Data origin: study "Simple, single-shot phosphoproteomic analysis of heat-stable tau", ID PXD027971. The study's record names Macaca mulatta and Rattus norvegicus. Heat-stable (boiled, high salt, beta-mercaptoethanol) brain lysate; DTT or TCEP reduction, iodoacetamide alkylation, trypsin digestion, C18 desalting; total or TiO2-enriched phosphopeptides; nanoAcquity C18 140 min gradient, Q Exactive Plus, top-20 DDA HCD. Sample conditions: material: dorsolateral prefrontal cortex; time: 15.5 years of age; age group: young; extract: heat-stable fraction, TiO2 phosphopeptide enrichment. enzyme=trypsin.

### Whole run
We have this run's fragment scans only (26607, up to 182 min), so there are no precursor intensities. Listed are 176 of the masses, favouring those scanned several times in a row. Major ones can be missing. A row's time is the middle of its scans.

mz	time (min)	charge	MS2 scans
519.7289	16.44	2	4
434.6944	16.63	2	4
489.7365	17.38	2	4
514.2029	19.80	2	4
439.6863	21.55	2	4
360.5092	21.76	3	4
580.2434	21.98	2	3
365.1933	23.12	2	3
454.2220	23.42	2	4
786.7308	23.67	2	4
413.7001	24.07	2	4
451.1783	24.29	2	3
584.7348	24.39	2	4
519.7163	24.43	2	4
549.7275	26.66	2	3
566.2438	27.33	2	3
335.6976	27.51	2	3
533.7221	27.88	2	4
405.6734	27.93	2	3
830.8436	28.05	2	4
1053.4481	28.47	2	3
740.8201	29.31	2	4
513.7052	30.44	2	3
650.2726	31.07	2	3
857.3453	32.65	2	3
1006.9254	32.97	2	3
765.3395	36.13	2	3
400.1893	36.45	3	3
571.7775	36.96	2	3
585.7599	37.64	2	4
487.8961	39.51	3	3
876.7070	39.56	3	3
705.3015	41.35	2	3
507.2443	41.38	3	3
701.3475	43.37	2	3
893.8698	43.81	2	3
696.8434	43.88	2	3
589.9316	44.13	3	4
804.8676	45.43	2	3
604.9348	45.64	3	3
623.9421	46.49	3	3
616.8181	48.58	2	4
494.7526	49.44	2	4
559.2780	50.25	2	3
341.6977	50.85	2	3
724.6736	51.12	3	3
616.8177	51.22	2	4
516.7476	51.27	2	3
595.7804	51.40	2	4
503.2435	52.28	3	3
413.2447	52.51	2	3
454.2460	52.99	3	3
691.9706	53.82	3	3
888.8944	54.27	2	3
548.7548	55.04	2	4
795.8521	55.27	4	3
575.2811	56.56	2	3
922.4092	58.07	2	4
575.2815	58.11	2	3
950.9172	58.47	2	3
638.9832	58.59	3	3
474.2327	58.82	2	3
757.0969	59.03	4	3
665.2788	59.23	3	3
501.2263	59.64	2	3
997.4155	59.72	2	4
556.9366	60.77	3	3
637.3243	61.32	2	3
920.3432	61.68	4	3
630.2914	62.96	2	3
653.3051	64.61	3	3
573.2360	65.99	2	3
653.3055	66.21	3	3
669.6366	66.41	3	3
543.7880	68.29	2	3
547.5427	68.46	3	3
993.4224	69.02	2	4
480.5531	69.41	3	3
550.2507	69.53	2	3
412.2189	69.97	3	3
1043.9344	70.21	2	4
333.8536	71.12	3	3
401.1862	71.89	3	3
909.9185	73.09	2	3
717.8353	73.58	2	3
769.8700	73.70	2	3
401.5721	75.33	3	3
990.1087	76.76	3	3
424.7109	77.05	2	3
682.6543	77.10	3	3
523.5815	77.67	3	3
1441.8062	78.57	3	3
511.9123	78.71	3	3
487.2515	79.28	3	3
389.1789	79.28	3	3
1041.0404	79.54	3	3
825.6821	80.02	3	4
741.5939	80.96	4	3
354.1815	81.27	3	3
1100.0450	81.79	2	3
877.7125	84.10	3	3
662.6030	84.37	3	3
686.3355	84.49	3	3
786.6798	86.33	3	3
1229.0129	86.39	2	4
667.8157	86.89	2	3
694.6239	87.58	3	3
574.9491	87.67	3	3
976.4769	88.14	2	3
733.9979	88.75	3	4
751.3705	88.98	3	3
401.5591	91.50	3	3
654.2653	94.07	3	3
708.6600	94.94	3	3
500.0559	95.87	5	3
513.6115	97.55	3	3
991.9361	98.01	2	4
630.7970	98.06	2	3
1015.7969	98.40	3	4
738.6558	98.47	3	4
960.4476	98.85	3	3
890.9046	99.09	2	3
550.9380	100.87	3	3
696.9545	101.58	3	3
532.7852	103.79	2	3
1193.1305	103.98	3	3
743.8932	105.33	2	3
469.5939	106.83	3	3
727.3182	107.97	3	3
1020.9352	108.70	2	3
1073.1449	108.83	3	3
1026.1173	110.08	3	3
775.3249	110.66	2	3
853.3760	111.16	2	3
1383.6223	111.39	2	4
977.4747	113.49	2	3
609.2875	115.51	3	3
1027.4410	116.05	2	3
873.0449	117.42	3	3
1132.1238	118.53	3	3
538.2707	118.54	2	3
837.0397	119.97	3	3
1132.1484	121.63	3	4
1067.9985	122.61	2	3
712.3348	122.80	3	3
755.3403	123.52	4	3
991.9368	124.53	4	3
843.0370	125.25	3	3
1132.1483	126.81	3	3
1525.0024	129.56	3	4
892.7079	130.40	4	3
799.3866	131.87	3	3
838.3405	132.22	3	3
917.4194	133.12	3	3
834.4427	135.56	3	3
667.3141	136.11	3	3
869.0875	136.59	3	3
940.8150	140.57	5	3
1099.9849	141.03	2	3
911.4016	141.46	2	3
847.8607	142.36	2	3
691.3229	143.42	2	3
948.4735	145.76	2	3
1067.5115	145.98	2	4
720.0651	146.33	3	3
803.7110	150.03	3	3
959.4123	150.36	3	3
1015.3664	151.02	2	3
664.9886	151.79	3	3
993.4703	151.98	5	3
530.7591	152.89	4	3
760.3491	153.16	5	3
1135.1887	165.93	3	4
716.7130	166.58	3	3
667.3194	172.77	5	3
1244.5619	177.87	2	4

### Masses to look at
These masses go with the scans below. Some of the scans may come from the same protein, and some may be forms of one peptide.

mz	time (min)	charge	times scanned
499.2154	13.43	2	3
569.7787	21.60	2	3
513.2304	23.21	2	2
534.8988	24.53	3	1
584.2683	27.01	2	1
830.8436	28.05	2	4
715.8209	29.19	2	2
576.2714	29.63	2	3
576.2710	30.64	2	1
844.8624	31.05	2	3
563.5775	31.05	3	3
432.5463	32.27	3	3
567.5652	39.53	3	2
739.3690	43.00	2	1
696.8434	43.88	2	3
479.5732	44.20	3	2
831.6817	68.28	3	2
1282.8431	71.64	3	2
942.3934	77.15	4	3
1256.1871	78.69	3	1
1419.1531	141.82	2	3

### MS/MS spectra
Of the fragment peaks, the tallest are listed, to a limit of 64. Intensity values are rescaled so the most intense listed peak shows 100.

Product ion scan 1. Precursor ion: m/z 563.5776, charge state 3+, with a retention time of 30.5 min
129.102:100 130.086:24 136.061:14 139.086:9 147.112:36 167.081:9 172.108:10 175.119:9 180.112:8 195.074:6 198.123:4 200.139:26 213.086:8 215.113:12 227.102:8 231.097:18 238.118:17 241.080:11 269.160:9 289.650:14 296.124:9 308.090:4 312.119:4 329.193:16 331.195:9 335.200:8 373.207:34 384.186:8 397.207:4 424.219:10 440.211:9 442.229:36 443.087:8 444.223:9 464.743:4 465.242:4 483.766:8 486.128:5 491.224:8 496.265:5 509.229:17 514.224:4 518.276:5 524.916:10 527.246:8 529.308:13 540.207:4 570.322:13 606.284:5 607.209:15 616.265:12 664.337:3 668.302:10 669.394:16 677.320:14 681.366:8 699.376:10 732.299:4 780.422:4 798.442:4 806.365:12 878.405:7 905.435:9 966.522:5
Proposed sequence: EEAKS(+79.97)PAEVKS(+79.97)PEK (99%)
Peak labels: 129.102 [y1-H2O], 130.086 [y1-NH3], 147.112 [y1], 231.097 [a2], 241.080 [b2-H2O], 312.119 [b3-H2O], 335.200 [y6-H3PO4^2+], 373.207 [y3], 384.186 [y6^2+], 397.207 [internal-PAEV], 440.211 [b4-H2O], 442.229 [y4-H3PO4], 483.766 [y9-H3PO4^2+], 527.246 [b5-H3PO4], 540.207 [y4], 570.322 [y5-H3PO4], 607.209 [b5-H2O], 668.302 [y5], 669.394 [y6-H3PO4], 798.442 [y7-H3PO4], 878.405 [y7-H2O], 966.522 [y9-H3PO4]

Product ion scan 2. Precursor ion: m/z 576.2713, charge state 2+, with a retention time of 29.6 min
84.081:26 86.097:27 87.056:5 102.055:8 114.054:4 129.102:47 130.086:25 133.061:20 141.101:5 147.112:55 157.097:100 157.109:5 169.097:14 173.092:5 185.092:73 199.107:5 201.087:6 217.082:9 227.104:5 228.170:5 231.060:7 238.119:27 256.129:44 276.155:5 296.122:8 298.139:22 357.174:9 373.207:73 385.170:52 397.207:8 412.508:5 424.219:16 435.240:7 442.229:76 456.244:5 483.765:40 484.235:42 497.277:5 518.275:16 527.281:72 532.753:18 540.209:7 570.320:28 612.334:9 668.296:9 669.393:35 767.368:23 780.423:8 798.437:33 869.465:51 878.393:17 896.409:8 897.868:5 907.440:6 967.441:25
Relative to scan 1, the neutral mass is about 537.18 Da lighter. Recurring here: that scan's y1, y3, y4 and y5.
Proposed sequence: SPAEVKS(+79.97)PEK (99%)
Peak labels: 84.081 [imm(K-NH3)], 102.055 [imm(E)], 129.102 [y1-H2O], 130.086 [y1-NH3], 141.101 [internal-PA-CO], 147.112 [y1], 157.097 [a2], 169.097 [internal-PA], 173.092 [internal-AE-CO], 185.092 [b2], 199.107 [internal-PE-CO], 201.087 [internal-AE], 227.104 [internal-PE], 228.170 [internal-VK], 238.119 [b3-H2O], 256.129 [b3], 276.155 [y2], 298.139 [internal-PAE], 357.174 [a4], 373.207 [y3], 385.170 [b4], 397.207 [internal-PAEV], 435.240 [y8-H3PO4^2+], 442.229 [y4-H3PO4], 456.244 [a5], 483.765 [y9-H3PO4^2+], 484.235 [b5], 527.281 [precursor-H3PO4^2+], 532.753 [y9^2+], 540.209 [y4], 570.320 [y5-H3PO4], 612.334 [b6], 668.296 [y5], 669.393 [y6-H3PO4], 767.368 [y6], 798.437 [y7-H3PO4], 869.465 [y8-H3PO4], 878.393 [y7-H2O], 896.409 [y7], 967.441 [y8]

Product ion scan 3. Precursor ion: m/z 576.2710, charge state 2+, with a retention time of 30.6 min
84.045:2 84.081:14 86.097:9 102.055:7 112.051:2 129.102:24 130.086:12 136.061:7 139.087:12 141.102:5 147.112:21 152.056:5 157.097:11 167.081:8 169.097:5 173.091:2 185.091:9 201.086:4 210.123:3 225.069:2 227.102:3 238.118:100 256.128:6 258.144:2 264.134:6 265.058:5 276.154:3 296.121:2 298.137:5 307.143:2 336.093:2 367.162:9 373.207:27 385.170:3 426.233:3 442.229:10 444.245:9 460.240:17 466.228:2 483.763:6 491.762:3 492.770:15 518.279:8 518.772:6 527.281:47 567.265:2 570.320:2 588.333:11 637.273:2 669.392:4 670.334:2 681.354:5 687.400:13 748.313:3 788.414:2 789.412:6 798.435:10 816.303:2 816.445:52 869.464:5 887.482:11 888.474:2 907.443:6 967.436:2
The same precursor as scan 2. A modification may sit on another residue here, which would move the fragments between the two sites. Shared peaks include that scan's y1, y2 and y3.
Proposed sequence: S(+79.97)PAEVKSPEK (99%)
Peak labels: 84.045 [imm(E-H2O)], 84.081 [imm(K-NH3)], 102.055 [imm(E)], 129.102 [y1-H2O], 130.086 [y1-NH3], 141.102 [internal-PA-CO], 147.112 [y1], 157.097 [internal-SP-CO], 167.081 [b2-H3PO4], 169.097 [internal-PA], 173.091 [internal-AE-CO], 185.091 [internal-SP], 201.086 [internal-AE], 227.102 [internal-PE], 238.118 [b3-H3PO4], 258.144 [y2-H2O], 265.058 [b2], 276.154 [y2], 298.137 [internal-PAE], 336.093 [b3], 367.162 [b4-H3PO4], 373.207 [y3], 442.229 [y4-H2O], 444.245 [y8^2+], 460.240 [y4], 466.228 [b5-H3PO4], 483.763 [y9-H2O^2+], 492.770 [y9^2+], 527.281 [precursor-H3PO4^2+], 567.265 [precursor-H2O^2+], 570.320 [y5-H2O], 588.333 [y5], 669.392 [y6-H2O], 681.354 [b7-H3PO4], 687.400 [y6], 798.435 [y7-H2O], 816.445 [y7], 869.464 [y8-H2O], 887.482 [y8], 907.443 [b9-H3PO4]

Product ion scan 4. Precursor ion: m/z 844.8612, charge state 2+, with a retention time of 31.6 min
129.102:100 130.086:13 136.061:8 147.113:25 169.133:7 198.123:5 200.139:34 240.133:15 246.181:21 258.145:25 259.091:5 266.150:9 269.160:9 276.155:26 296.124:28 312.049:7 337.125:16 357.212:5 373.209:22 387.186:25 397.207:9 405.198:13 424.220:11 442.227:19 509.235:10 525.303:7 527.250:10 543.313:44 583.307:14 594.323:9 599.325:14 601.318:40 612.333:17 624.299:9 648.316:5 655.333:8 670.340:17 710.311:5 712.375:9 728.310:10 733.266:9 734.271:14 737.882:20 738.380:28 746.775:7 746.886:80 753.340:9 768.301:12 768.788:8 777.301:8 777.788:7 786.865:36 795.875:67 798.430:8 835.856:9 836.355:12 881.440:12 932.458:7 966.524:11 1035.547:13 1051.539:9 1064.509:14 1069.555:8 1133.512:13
Relative to scan 2, this peptide measures about 537.18 Da heavier. Shared peaks include scan 2's y1, y2 and y3.
Proposed sequence: EEAKS(+79.97)PAEVKS(+79.97)PEK (99%)
Peak labels: 129.102 [y1-H2O], 130.086 [y1-NH3], 147.113 [y1], 258.145 [y2-H2O], 259.091 [b2], 276.155 [y2], 357.212 [internal-EVK], 373.209 [y3], 397.207 [internal-PAEV], 442.227 [y4-H3PO4], 525.303 [internal-PAEVK], 527.250 [b5-H3PO4], 624.299 [b6-H3PO4], 795.875 [precursor-H3PO4^2+], 798.430 [y7-H3PO4], 835.856 [precursor-H2O^2+], 836.355 [precursor-NH3^2+], 966.524 [y9-H3PO4], 1051.539 [b10-H3PO4], 1064.509 [y9]

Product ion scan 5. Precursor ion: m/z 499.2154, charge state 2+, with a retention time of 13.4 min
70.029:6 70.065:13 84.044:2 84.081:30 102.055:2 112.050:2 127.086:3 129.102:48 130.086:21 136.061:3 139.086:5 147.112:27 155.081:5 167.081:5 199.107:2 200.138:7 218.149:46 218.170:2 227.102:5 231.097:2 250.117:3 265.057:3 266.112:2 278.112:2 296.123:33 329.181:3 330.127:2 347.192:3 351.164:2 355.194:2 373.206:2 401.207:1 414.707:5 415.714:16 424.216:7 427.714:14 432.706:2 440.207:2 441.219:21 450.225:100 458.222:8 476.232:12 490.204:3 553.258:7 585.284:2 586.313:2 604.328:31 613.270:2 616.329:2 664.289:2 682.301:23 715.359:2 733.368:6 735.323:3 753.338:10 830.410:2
Proposed sequence: S(+79.97)PEKEEAK (99%)
Peak labels: 70.065 [imm(P)], 84.044 [imm(E-H2O)], 84.081 [imm(K-NH3)], 102.055 [imm(E)], 129.102 [y1-H2O], 130.086 [y1-NH3], 147.112 [y1], 167.081 [b2-H3PO4], 199.107 [internal-PE-CO], 200.138 [y2-H2O], 218.149 [y2], 227.102 [internal-PE], 265.057 [b2], 296.123 [b3-H3PO4], 329.181 [y3-H2O], 330.127 [internal-EEA], 347.192 [y3], 355.194 [internal-PEK], 415.714 [y7^2+], 424.216 [b4-H3PO4], 450.225 [precursor-H3PO4^2+], 458.222 [y4-H2O], 476.232 [y4], 490.204 [precursor-H2O^2+], 553.258 [b5-H3PO4], 586.313 [y5-H2O], 604.328 [y5], 682.301 [b6-H3PO4], 715.359 [y6-H2O], 733.368 [y6], 753.338 [b7-H3PO4]

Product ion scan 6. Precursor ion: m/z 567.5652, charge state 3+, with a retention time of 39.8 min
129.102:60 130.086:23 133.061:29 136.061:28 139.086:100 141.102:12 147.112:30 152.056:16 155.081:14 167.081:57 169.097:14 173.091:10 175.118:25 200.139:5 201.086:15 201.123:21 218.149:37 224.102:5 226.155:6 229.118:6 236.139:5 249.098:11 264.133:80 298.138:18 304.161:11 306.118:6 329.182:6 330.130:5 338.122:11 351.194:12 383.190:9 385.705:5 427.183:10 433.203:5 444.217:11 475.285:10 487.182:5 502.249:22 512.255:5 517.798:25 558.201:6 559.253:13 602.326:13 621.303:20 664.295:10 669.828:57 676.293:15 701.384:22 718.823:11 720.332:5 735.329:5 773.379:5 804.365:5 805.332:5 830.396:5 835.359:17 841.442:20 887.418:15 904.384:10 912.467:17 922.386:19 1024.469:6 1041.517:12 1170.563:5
Proposed sequence: S(+79.97)PPAEEAAS(+79.97)PEKEAK (99%)
Peak labels: 129.102 [y1-H2O], 130.086 [y1-NH3], 141.102 [internal-PA-CO], 147.112 [y1], 167.081 [b2-H3PO4], 169.097 [internal-PA], 173.091 [internal-AE-CO], 200.139 [y2-H2O], 201.086 [internal-AE], 201.123 [y2-NH3], 218.149 [y2], 264.133 [b3-H3PO4], 298.138 [internal-PAE], 329.182 [y3-H2O], 330.130 [internal-AEE], 351.194 [y6^2+], 385.705 [y7-H3PO4^2+], 427.183 [internal-PAEE], 475.285 [y4], 621.303 [y12-H3PO4^2+], 664.295 [b7-H3PO4], 669.828 [y13-H3PO4^2+], 701.384 [y6], 718.823 [y13^2+], 735.329 [b8-H3PO4], 841.442 [y8-H3PO4], 922.386 [y8-NH3], 1041.517 [y10-H3PO4], 1170.563 [y11-H3PO4]

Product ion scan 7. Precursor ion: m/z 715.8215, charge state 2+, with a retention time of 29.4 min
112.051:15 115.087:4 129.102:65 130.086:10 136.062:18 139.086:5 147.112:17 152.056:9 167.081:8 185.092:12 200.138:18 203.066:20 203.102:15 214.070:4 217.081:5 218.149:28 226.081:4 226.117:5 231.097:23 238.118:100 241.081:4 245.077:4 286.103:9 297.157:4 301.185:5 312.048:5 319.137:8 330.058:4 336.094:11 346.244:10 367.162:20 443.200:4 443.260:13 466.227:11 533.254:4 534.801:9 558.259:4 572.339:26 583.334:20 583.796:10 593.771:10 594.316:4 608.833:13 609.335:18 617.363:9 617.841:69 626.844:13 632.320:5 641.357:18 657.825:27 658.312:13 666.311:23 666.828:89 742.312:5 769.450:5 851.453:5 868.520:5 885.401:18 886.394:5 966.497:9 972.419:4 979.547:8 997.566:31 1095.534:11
Relative to scan 3, the neutral mass is about 279.10 Da heavier. Recurring here: that scan's b3 and y1. Shifted by that mass, divided by the ion's charge: scan 3's y6 to 966.497 (y8 here), y7 to 1095.534 (y9 here), y8^2+ to 583.796 (y10^2+ here), y9^2+ to 632.320 (y11^2+ here).
Proposed sequence: S(+79.97)PAEVKS(+79.97)PEKAK (99%)
Peak labels: 129.102 [y1-H2O], 130.086 [y1-NH3], 147.112 [y1], 167.081 [b2-H3PO4], 200.138 [y2-H2O], 218.149 [y2], 238.118 [b3-H3PO4], 336.094 [b3], 346.244 [y3], 367.162 [b4-H3PO4], 466.227 [b5-H3PO4], 534.801 [y10-H3PO4^2+], 558.259 [b10-H3PO4^2+], 572.339 [y5], 583.334 [y11-H3PO4^2+], 583.796 [y10^2+], 632.320 [y11^2+], 641.357 [y6-H3PO4], 666.828 [precursor-H3PO4^2+], 769.450 [y7-H3PO4], 868.520 [y8-H3PO4], 966.497 [y8], 997.566 [y9-H3PO4], 1095.534 [y9]

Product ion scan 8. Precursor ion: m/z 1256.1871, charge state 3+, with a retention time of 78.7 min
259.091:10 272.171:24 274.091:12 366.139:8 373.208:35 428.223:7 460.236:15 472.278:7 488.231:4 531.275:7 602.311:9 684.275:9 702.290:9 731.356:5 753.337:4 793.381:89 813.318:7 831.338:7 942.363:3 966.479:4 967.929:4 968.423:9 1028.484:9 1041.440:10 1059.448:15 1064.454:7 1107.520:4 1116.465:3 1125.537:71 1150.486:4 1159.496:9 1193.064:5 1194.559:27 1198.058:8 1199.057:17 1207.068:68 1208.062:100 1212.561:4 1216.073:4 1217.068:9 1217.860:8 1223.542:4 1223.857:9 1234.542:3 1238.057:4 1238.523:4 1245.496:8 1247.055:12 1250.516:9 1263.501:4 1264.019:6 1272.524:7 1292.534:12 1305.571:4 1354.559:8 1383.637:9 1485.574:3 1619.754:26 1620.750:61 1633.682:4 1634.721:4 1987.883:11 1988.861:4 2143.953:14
Proposed sequence: EEEGKEEEVGEEEEAEGGEEAAKS(+79.97)PPAEEAASPEK (90%)
Peak labels: 259.091 [b2], 373.208 [y3], 460.236 [y4], 531.275 [y5], 602.311 [y6], 684.275 [b6-H2O], 702.290 [b6], 731.356 [y7], 813.318 [b7-H2O], 831.338 [b7], 942.363 [b8-H2O], 967.929 [y19^2+], 1028.484 [y10], 1041.440 [b9-H2O], 1059.448 [b9], 1107.520 [y11-H2O], 1116.465 [b10], 1125.537 [y11], 1194.559 [y12-H3PO4], 1223.542 [precursor-H3PO4^3+], 1245.496 [b11], 1250.516 [precursor-NH3^3+], 1272.524 [b24-H3PO4^2+], 1292.534 [y12], 1305.571 [y26-H3PO4^2+], 1354.559 [y26^2+], 1485.574 [b13-H2O]

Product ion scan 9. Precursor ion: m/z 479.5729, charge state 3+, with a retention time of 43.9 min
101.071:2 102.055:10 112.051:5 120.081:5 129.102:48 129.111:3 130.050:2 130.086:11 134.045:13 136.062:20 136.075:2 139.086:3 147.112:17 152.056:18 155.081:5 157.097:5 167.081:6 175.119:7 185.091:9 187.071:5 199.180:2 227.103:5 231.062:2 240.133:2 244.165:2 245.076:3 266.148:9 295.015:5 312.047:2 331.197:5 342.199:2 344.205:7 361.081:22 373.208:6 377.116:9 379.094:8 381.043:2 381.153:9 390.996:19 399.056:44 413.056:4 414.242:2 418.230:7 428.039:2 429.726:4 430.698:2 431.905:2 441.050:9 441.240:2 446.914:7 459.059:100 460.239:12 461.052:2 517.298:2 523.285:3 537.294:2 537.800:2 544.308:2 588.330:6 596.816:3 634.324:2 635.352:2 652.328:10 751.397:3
Proposed sequence: S(+79.97)PVKEEVKSPEK (99%)
Peak labels: 102.055 [imm(E)], 129.102 [y1-H2O], 130.086 [y1-NH3], 147.112 [y1], 167.081 [b2-H3PO4], 266.148 [b3-H3PO4], 344.205 [y6^2+], 373.208 [y3], 446.914 [precursor-H3PO4^3+], 460.239 [y4], 523.285 [b5-H3PO4], 537.294 [y9^2+], 537.800 [y9^2+ 13C], 588.330 [y5], 596.816 [b11-H3PO4^2+], 635.352 [y11^2+], 652.328 [b6-H3PO4], 751.397 [b7-H3PO4]

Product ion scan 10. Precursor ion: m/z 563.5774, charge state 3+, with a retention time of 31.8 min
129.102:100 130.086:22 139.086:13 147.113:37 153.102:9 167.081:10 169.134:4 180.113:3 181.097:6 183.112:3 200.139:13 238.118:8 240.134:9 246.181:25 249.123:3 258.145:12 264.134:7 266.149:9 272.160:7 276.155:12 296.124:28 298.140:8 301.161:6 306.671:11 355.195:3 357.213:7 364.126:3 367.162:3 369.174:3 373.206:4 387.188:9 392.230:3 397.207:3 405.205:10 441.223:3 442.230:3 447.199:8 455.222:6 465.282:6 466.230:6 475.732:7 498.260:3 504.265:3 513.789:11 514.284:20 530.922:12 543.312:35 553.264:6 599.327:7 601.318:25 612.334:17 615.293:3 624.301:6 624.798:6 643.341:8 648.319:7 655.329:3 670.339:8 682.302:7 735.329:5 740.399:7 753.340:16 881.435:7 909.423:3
Proposed sequence: S(+79.97)PEKEEAKS(+79.97)PAEVK (99%)
Peak labels: 129.102 [y1-H2O], 130.086 [y1-NH3], 147.113 [y1], 167.081 [b2-H3PO4], 200.139 [internal-AK], 240.134 [internal-EK-H2O], 246.181 [y2], 258.145 [internal-EK], 272.160 [y5^2+], 296.124 [b3-H3PO4], 298.140 [internal-PAE], 306.671 [y6-H3PO4^2+], 355.195 [internal-PEK], 357.213 [y3-H2O], 369.174 [internal-EKE-H2O], 387.188 [internal-EKE], 397.207 [internal-PAEV], 441.223 [b8-H3PO4^2+], 455.222 [y8^2+], 530.922 [precursor-H3PO4^3+], 543.312 [y5], 553.264 [b5-H3PO4], 599.327 [y11-H3PO4^2+], 612.334 [y6-H3PO4], 648.319 [y11^2+], 682.302 [b6-H3PO4], 753.340 [b7-H3PO4], 881.435 [b8-H3PO4]

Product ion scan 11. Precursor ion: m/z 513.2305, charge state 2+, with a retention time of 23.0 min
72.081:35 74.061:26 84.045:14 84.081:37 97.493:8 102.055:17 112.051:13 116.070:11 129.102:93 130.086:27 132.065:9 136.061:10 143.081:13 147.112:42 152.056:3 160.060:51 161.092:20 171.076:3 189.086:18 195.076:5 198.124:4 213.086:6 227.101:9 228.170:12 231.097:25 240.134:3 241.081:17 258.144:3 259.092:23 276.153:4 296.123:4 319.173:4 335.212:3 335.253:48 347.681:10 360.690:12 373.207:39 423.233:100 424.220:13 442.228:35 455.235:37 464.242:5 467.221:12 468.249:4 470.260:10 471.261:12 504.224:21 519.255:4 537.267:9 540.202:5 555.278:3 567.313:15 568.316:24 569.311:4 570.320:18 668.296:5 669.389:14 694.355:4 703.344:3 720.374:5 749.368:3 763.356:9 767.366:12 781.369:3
Proposed sequence: EEVKS(+79.97)PEK (99%)
Peak labels: 72.081 [imm(V)], 84.045 [imm(E-H2O)], 84.081 [imm(K-NH3)], 102.055 [a1], 129.102 [y1-H2O], 130.086 [y1-NH3], 147.112 [y1], 231.097 [a2], 241.081 [b2-H2O], 258.144 [y2-H2O], 259.092 [b2], 276.153 [y2], 373.207 [y3], 442.228 [y4-H3PO4], 464.242 [precursor-H3PO4^2+], 468.249 [b4-H2O], 504.224 [precursor-H2O^2+], 540.202 [y4], 555.278 [b5-H3PO4], 570.320 [y5-H3PO4], 668.296 [y5], 669.389 [y6-H3PO4], 749.368 [y6-H2O], 767.366 [y6], 781.369 [b7-H3PO4]

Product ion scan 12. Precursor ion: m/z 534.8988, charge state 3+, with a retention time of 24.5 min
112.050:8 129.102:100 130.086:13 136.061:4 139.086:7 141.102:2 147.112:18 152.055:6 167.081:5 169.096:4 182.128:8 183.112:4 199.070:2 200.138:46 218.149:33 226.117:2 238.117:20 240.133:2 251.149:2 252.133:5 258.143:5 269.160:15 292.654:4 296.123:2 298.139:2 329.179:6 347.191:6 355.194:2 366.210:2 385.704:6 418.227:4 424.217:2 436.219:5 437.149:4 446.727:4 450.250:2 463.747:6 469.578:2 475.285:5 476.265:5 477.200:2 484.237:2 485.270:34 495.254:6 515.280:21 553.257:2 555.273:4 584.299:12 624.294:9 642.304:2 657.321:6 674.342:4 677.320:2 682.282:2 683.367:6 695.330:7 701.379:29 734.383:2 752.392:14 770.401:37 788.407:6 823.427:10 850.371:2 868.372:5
Proposed sequence: S(+79.97)PAKEEAKS(+79.97)PAEAK (99%)
Peak labels: 129.102 [y1-H2O], 130.086 [y1-NH3], 147.112 [y1], 167.081 [b2-H3PO4], 200.138 [y2-H2O], 218.149 [y2], 238.117 [b3-H3PO4], 258.143 [y5^2+], 292.654 [y6-H3PO4^2+], 298.139 [internal-PAE], 329.179 [y3-H2O], 347.191 [y3], 366.210 [b4-H3PO4], 418.227 [y4], 495.254 [b5-H3PO4], 515.280 [y5], 555.273 [internal-PAKEE], 584.299 [y6-H3PO4], 624.294 [b6-H3PO4], 682.282 [y6], 695.330 [b7-H3PO4], 823.427 [b8-H3PO4]

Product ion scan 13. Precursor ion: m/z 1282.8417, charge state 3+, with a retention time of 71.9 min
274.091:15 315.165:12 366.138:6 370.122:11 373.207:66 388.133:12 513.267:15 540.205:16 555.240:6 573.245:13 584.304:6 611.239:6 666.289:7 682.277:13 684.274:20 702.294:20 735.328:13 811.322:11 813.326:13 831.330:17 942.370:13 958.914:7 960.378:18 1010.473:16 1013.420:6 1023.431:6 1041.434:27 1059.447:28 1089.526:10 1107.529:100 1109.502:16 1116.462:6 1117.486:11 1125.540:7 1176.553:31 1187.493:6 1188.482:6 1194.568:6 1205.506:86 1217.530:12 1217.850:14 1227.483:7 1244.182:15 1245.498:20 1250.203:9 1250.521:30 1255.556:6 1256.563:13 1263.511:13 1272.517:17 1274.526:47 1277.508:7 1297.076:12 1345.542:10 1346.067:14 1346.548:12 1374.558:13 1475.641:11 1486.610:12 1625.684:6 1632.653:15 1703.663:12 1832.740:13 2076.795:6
Against scan 8, the neutral mass is about 79.96 Da heavier. The peaks in common include that scan's b6, b7, b9, b10, b11 and y3. Shifted by that mass: that scan's y4 to 540.205, y5 to 611.239, y6 to 682.277, y7 to 811.322, y11 to 1205.506.
Proposed sequence: EEEGKEEEVGEEEEAEGGEEAAKS(+79.97)PPAEEAAS(+79.97)PEK (99%)
Peak labels: 315.165 [internal-EGK], 370.122 [b3-H2O], 373.207 [y3], 388.133 [b3], 513.267 [y5-H3PO4], 540.205 [y4], 555.240 [b5-H2O], 573.245 [b5], 584.304 [y6-H3PO4], 611.239 [y5], 682.277 [y6], 684.274 [b6-H2O], 702.294 [b6], 811.322 [y7], 813.326 [b7-H2O], 831.330 [b7], 942.370 [b8-H2O], 958.914 [y19-H3PO4^2+], 960.378 [b8], 1010.473 [y10-H3PO4], 1023.431 [y20-H3PO4^2+], 1041.434 [b9-H2O], 1059.447 [b9], 1107.529 [y11-H3PO4], 1116.462 [b10], 1187.493 [y11-H2O], 1188.482 [y11-NH3], 1205.506 [y11], 1227.483 [b11-H2O], 1245.498 [b11], 1250.203 [precursor-H3PO4^3+], 1272.517 [b24-H3PO4^2+], 1274.526 [y12-H3PO4], 1345.542 [y26-H3PO4^2+], 1346.548 [a12], 1374.558 [b12], 1632.653 [b14], 1703.663 [b15], 1832.740 [b16]

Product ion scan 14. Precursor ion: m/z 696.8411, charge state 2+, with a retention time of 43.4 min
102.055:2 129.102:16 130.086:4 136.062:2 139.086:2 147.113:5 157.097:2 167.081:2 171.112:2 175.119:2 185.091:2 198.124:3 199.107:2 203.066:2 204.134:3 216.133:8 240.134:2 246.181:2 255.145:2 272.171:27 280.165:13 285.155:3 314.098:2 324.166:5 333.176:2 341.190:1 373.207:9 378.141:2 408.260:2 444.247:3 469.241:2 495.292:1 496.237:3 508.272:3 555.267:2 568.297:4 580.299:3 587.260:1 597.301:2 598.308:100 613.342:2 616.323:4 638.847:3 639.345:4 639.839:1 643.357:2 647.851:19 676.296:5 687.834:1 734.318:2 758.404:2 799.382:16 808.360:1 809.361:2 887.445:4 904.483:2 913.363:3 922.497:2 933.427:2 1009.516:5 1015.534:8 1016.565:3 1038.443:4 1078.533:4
Proposed sequence: S(+79.97)PLKEDAKAPEK (99%)
Peak labels: 102.055 [imm(E)], 129.102 [y1-H2O], 130.086 [y1-NH3], 147.113 [y1], 167.081 [b2-H3PO4], 280.165 [b3-H3PO4], 373.207 [y3], 378.141 [b3], 408.260 [b4-H3PO4], 444.247 [y4], 508.272 [y9^2+], 613.342 [y11^2+], 647.851 [precursor-H3PO4^2+], 687.834 [precursor-H2O^2+], 758.404 [y7], 887.445 [y8], 922.497 [b9-H3PO4], 1015.534 [y9]

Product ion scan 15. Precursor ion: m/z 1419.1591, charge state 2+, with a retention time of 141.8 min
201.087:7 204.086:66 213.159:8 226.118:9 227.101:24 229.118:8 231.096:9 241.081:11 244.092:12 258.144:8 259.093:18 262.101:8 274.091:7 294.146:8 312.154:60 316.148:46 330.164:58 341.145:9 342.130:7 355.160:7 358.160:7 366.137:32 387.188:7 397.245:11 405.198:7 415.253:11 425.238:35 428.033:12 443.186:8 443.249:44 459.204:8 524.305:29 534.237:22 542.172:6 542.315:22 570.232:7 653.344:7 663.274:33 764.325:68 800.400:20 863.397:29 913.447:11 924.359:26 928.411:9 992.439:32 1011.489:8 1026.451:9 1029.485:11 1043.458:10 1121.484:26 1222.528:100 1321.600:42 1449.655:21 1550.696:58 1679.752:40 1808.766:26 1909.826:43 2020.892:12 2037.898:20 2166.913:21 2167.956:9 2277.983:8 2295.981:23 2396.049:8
Proposed sequence: ETVIVEEQTEETQVTEEVTEEEEK (90%)
Peak labels: 213.159 [internal-VI], 229.118 [internal-VE], 231.096 [b2], 241.081 [internal-EE-H2O], 258.144 [y2-H2O], 259.093 [internal-EE], 312.154 [b3-H2O], 330.164 [b3], 358.160 [internal-VEE], 387.188 [y3-H2O], 405.198 [y3], 415.253 [a4], 425.238 [b4-H2O], 443.249 [b4], 459.204 [internal-VTEE], 524.305 [b5-H2O], 534.237 [y4], 542.315 [b5], 653.344 [b6-H2O], 663.274 [y5], 764.325 [y6], 800.400 [b7], 863.397 [y7], 992.439 [y8], 1011.489 [b9-H2O], 1121.484 [y9], 1222.528 [y10], 1321.600 [y11], 1449.655 [y12], 1550.696 [y13], 1679.752 [y14], 1808.766 [y15], 1909.826 [y16], 2020.892 [y17-NH3], 2037.898 [y17], 2166.913 [y18], 2277.983 [y19-H2O], 2295.981 [y19]

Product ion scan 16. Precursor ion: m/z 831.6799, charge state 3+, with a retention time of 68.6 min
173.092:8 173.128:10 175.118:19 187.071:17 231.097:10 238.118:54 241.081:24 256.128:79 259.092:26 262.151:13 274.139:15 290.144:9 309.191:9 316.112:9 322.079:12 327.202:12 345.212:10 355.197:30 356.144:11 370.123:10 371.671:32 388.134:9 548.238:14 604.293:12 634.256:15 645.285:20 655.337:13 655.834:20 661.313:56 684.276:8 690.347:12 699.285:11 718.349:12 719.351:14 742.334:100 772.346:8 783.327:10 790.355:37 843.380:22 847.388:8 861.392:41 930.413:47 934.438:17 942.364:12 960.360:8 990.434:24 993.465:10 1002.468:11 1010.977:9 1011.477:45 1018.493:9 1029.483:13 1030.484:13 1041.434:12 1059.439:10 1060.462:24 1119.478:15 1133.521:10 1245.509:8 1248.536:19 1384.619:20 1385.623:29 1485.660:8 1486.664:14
Compared with scan 8, the neutral mass is about 1273.52 Da lighter. Recurring here: that scan's b2, b9 and b11.
Proposed sequence: EEEGKEEEVGEEEEAEGGEEAAK (99%)
Peak labels: 231.097 [a2], 241.081 [b2-H2O], 259.092 [b2], 274.139 [y5^2+], 316.112 [internal-EEG], 370.123 [b3-H2O], 388.134 [b3], 604.293 [y6], 661.313 [y7], 684.276 [b6-H2O], 772.346 [y8-H2O], 790.355 [y8], 843.380 [y9-H2O], 861.392 [y9], 942.364 [b8-H2O], 990.434 [y10], 1041.434 [b9-H2O], 1059.439 [b9], 1119.478 [y11], 1245.509 [b11]

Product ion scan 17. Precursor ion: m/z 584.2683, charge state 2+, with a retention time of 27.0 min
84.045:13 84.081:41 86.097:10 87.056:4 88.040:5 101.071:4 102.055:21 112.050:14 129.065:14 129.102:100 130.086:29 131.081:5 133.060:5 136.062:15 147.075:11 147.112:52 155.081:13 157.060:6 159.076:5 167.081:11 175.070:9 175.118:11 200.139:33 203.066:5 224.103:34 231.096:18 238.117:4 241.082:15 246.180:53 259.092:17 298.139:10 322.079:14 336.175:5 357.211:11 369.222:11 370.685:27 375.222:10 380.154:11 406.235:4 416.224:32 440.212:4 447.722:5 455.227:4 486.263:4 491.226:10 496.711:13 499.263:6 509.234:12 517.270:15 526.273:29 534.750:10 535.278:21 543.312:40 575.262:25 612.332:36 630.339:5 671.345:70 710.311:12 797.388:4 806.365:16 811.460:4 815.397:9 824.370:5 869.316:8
Relative to scan 4, the neutral mass is about 521.19 Da lighter. Shared peaks include scan 4's b2 and y1. Shifted by that mass: that scan's y9 to 543.312 (y5 here).
Proposed sequence: EEAKS(+79.97)PAEVK (99%)
Peak labels: 84.045 [imm(E-H2O)], 84.081 [imm(K-NH3)], 102.055 [a1], 129.102 [y1-H2O], 130.086 [y1-NH3], 147.112 [y1], 231.096 [a2], 241.082 [b2-H2O], 246.180 [y2], 259.092 [b2], 298.139 [internal-PAE], 357.211 [y3-H2O], 375.222 [y3], 406.235 [y8-H3PO4^2+], 440.212 [b4-H2O], 455.227 [y8^2+], 535.278 [precursor-H3PO4^2+], 543.312 [y5], 575.262 [precursor-H2O^2+], 612.332 [y6-H3PO4], 710.311 [y6], 811.460 [y8-H3PO4], 824.370 [b8-H3PO4]

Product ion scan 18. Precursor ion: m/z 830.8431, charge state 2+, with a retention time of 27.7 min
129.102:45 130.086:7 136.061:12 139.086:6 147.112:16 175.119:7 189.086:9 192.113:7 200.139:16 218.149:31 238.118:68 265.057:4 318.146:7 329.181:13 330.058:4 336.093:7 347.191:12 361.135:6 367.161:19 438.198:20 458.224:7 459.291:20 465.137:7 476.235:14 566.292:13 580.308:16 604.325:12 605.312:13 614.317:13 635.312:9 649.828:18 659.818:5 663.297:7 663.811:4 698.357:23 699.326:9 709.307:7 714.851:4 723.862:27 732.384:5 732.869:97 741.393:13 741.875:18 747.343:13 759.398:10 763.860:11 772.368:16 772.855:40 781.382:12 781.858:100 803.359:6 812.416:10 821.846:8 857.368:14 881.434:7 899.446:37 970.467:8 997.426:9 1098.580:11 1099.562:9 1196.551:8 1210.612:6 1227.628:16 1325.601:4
Compared with scan 5, this peptide measures about 663.26 Da heavier. Recurring here: that scan's b2, y1, y2, y3, y4 and y5. Moved by the same mass, divided by the ion's charge: that scan's y7^2+ to 747.343 (y13^2+ here).
Proposed sequence: S(+79.97)PAEAKS(+79.97)PEKEEAK (90%)
Peak labels: 129.102 [y1-H2O], 130.086 [y1-NH3], 147.112 [y1], 200.139 [y2-H2O], 218.149 [y2], 238.118 [b3-H3PO4], 265.057 [b2], 329.181 [y3-H2O], 336.093 [b3], 347.191 [y3], 367.161 [b4-H3PO4], 438.198 [b5-H3PO4], 458.224 [y4-H2O], 465.137 [b4], 476.235 [y4], 566.292 [b6-H3PO4], 604.325 [y5], 614.317 [y11-H3PO4^2+], 649.828 [y12-H3PO4^2+], 663.297 [y11^2+], 698.357 [y13-H3PO4^2+], 747.343 [y13^2+], 781.858 [precursor-H3PO4^2+], 812.416 [y7-H2O], 821.846 [precursor-H2O^2+], 899.446 [y8-H3PO4], 997.426 [y8], 1098.580 [y10-H3PO4], 1196.551 [y10], 1227.628 [y11-H3PO4], 1325.601 [y11]

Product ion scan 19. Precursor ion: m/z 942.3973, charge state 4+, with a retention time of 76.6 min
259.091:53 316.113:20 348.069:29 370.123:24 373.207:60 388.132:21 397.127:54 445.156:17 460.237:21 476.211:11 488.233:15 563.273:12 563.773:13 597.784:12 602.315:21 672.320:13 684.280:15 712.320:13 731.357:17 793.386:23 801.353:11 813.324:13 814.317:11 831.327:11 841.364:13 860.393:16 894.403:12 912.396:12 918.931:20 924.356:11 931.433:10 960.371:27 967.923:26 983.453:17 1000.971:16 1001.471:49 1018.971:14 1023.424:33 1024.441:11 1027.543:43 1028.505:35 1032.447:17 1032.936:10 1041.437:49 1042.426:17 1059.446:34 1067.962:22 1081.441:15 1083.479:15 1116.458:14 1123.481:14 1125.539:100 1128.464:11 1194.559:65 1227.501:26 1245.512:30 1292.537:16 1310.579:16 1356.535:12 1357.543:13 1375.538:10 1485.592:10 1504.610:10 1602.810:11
The same neutral mass as scan 8, in a different charge state, but 2 min earlier. Recurring here: scan 8's y3, y4, y6, y7, y10, y11, y12 and y19^2+.
Proposed sequence: EEEGKEEEVGEEEEAEGGEEAAKS(+79.97)PPAEEAASPEK (99%)
Peak labels: 259.091 [b2], 316.113 [internal-EEG], 370.123 [b3-H2O], 373.207 [y3], 388.132 [b3], 445.156 [b4], 460.237 [y4], 563.273 [y11^2+], 563.773 [y11^2+ 13C], 597.784 [y12-H3PO4^2+], 602.315 [y6], 684.280 [b6-H2O], 712.320 [y21^3+], 731.357 [y7], 813.324 [b7-H2O], 814.317 [b7-NH3], 831.327 [b7], 841.364 [y24^3+], 860.393 [y8], 918.931 [y19-H3PO4^2+], 931.433 [y9], 960.371 [b8], 967.923 [y19^2+], 983.453 [y20-H3PO4^2+], 1018.971 [y21-H3PO4^2+], 1023.424 [y20-H2O^2+], 1028.505 [y10], 1032.447 [y20^2+], 1041.437 [b9-H2O], 1042.426 [b9-NH3], 1059.446 [b9], 1067.962 [y21^2+], 1083.479 [y22-H3PO4^2+], 1116.458 [b10], 1123.481 [y22-H2O^2+], 1125.539 [y11], 1194.559 [y12-H3PO4], 1227.501 [b11-H2O], 1245.512 [b11], 1292.537 [y12], 1356.535 [b12-H2O], 1357.543 [b12-NH3], 1485.592 [b13-H2O]

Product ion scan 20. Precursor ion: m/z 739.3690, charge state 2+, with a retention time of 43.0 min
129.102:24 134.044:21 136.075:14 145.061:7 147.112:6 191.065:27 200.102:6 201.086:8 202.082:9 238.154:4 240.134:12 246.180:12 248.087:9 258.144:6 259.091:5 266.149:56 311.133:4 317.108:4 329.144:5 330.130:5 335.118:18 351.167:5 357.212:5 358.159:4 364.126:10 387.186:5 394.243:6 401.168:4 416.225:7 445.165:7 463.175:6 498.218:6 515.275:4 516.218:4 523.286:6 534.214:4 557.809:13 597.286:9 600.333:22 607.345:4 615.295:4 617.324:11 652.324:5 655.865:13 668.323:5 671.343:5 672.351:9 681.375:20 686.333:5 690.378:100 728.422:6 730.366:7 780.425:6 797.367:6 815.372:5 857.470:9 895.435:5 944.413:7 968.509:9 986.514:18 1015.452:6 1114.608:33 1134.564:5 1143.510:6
Proposed sequence: S(+79.97)PVKEEKPQEVK (99%)
Peak labels: 129.102 [y1-H2O], 147.112 [y1], 240.134 [internal-KE-H2O], 246.180 [y2], 258.144 [internal-KE], 259.091 [internal-EE], 266.149 [b3-H3PO4], 357.212 [y3-H2O], 364.126 [b3], 387.186 [internal-KEE], 394.243 [b4-H3PO4], 523.286 [b5-H3PO4], 557.809 [y9^2+], 600.333 [y5], 607.345 [y10^2+], 617.324 [b11-H3PO4^2+], 652.324 [b6-H3PO4], 655.865 [y11^2+], 690.378 [precursor-H3PO4^2+], 728.422 [y6], 730.366 [precursor-H2O^2+], 780.425 [b7-H3PO4], 857.470 [y7], 968.509 [y8-H2O], 986.514 [y8], 1114.608 [y9]

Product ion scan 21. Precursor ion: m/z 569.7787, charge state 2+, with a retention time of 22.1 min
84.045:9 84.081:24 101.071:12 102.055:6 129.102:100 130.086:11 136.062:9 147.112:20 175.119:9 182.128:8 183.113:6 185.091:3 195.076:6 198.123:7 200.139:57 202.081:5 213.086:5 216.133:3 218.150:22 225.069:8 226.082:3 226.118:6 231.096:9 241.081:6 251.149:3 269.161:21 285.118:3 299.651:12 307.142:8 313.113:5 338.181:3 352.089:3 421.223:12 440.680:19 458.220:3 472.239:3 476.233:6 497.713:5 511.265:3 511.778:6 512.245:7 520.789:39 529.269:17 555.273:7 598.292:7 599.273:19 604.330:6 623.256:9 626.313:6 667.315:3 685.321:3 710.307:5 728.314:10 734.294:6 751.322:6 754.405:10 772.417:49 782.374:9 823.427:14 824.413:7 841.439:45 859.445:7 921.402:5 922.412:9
Proposed sequence: AKS(+79.97)PAKEEAK (99%)
Peak labels: 84.045 [imm(E-H2O)], 84.081 [imm(K-NH3)], 102.055 [imm(E)], 129.102 [y1-H2O], 130.086 [y1-NH3], 147.112 [y1], 182.128 [b2-H2O], 183.113 [b2-NH3], 200.139 [b2], 218.150 [y2], 269.161 [b3-H3PO4], 421.223 [y8-H3PO4^2+], 458.220 [y4-H2O], 476.233 [y4], 520.789 [precursor-H3PO4^2+], 555.273 [internal-PAKEE], 604.330 [y5], 626.313 [internal-PAKEEA], 754.405 [y7-H2O], 772.417 [y7], 823.427 [b8-H3PO4], 841.439 [y8-H3PO4], 921.402 [b8]

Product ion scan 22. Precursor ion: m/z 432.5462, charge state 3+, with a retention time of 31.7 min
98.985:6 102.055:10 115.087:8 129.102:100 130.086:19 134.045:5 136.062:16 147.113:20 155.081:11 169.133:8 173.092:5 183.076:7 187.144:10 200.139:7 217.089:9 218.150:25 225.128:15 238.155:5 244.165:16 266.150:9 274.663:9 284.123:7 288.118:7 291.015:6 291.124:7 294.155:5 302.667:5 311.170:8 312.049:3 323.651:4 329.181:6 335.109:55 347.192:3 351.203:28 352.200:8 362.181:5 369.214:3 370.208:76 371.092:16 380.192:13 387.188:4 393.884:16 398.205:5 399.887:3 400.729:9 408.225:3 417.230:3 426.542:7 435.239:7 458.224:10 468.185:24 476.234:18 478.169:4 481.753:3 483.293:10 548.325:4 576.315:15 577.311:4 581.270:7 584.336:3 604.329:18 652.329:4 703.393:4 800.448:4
Proposed sequence: EAKS(+79.97)PVKEEAK (99%)
Peak labels: 102.055 [a1], 129.102 [y1-H2O], 130.086 [y1-NH3], 147.113 [y1], 173.092 [a2], 183.076 [b2-H2O], 200.139 [y2-H2O], 218.150 [y2], 288.118 [b5-H2O^2+], 294.155 [y5-NH3^2+], 302.667 [y5^2+], 311.170 [b3-H2O], 329.181 [b3], 347.192 [y3], 352.200 [y6^2+], 387.188 [internal-KEE], 398.205 [b4-H3PO4], 399.887 [precursor-H3PO4^3+], 400.729 [y7^2+], 426.542 [precursor-H2O^3+], 435.239 [y8-H3PO4^2+], 458.224 [y4-H2O], 476.234 [y4], 478.169 [b4-H2O], 604.329 [y5], 703.393 [y6], 800.448 [y7]

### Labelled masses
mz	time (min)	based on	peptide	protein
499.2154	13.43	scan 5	S(+79.97)PEKEEAK	NEFH
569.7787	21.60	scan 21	AKS(+79.97)PAKEEAK	NEFH
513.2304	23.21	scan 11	EEVKS(+79.97)PEK	NEFH
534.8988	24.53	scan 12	S(+79.97)PAKEEAKS(+79.97)PAEAK	NEFH
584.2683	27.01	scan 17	EEAKS(+79.97)PAEVK	NEFH
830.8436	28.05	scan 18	S(+79.97)PAEAKS(+79.97)PEKEEAK	NEFH
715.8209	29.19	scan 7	S(+79.97)PAEVKS(+79.97)PEKAK	NEFH
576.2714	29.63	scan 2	SPAEVKS(+79.97)PEK	NEFH
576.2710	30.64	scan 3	S(+79.97)PAEVKSPEK	NEFH
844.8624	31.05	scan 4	EEAKS(+79.97)PAEVKS(+79.97)PEK	NEFH
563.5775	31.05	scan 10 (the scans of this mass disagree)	S(+79.97)PEKEEAKS(+79.97)PAEVK	NEFH
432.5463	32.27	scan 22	EAKS(+79.97)PVKEEAK	NEFH
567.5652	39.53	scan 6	S(+79.97)PPAEEAAS(+79.97)PEKEAK	NEFH
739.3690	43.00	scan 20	S(+79.97)PVKEEKPQEVK	NEFH
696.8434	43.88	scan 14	S(+79.97)PLKEDAKAPEK	NEFH
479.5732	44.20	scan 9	S(+79.97)PVKEEVKSPEK	NEFH
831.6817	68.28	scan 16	EEEGKEEEVGEEEEAEGGEEAAK	a variant or close relative of NEFH
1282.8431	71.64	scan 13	EEEGKEEEVGEEEEAEGGEEAAKS(+79.97)PPAEEAAS(+79.97)PEK	a variant or close relative of NEFH
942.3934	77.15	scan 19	EEEGKEEEVGEEEEAEGGEEAAKS(+79.97)PPAEEAASPEK	a variant or close relative of NEFH
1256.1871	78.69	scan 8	EEEGKEEEVGEEEEAEGGEEAAKS(+79.97)PPAEEAASPEK	a variant or close relative of NEFH
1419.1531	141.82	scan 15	ETVIVEEQTEETQVTEEVTEEEEK	NEFH

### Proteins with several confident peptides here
- Scans 1, 2, 3, 4, 5, 6, 7, 8, 9, 10, 11, 12, 13, 14, 15, 16, 17, 18, 19, 20, 21 and 22: 18 peptides of Neurofilament heavy polypeptide (NEFH, A0A5F7ZGF5) or of its close relatives.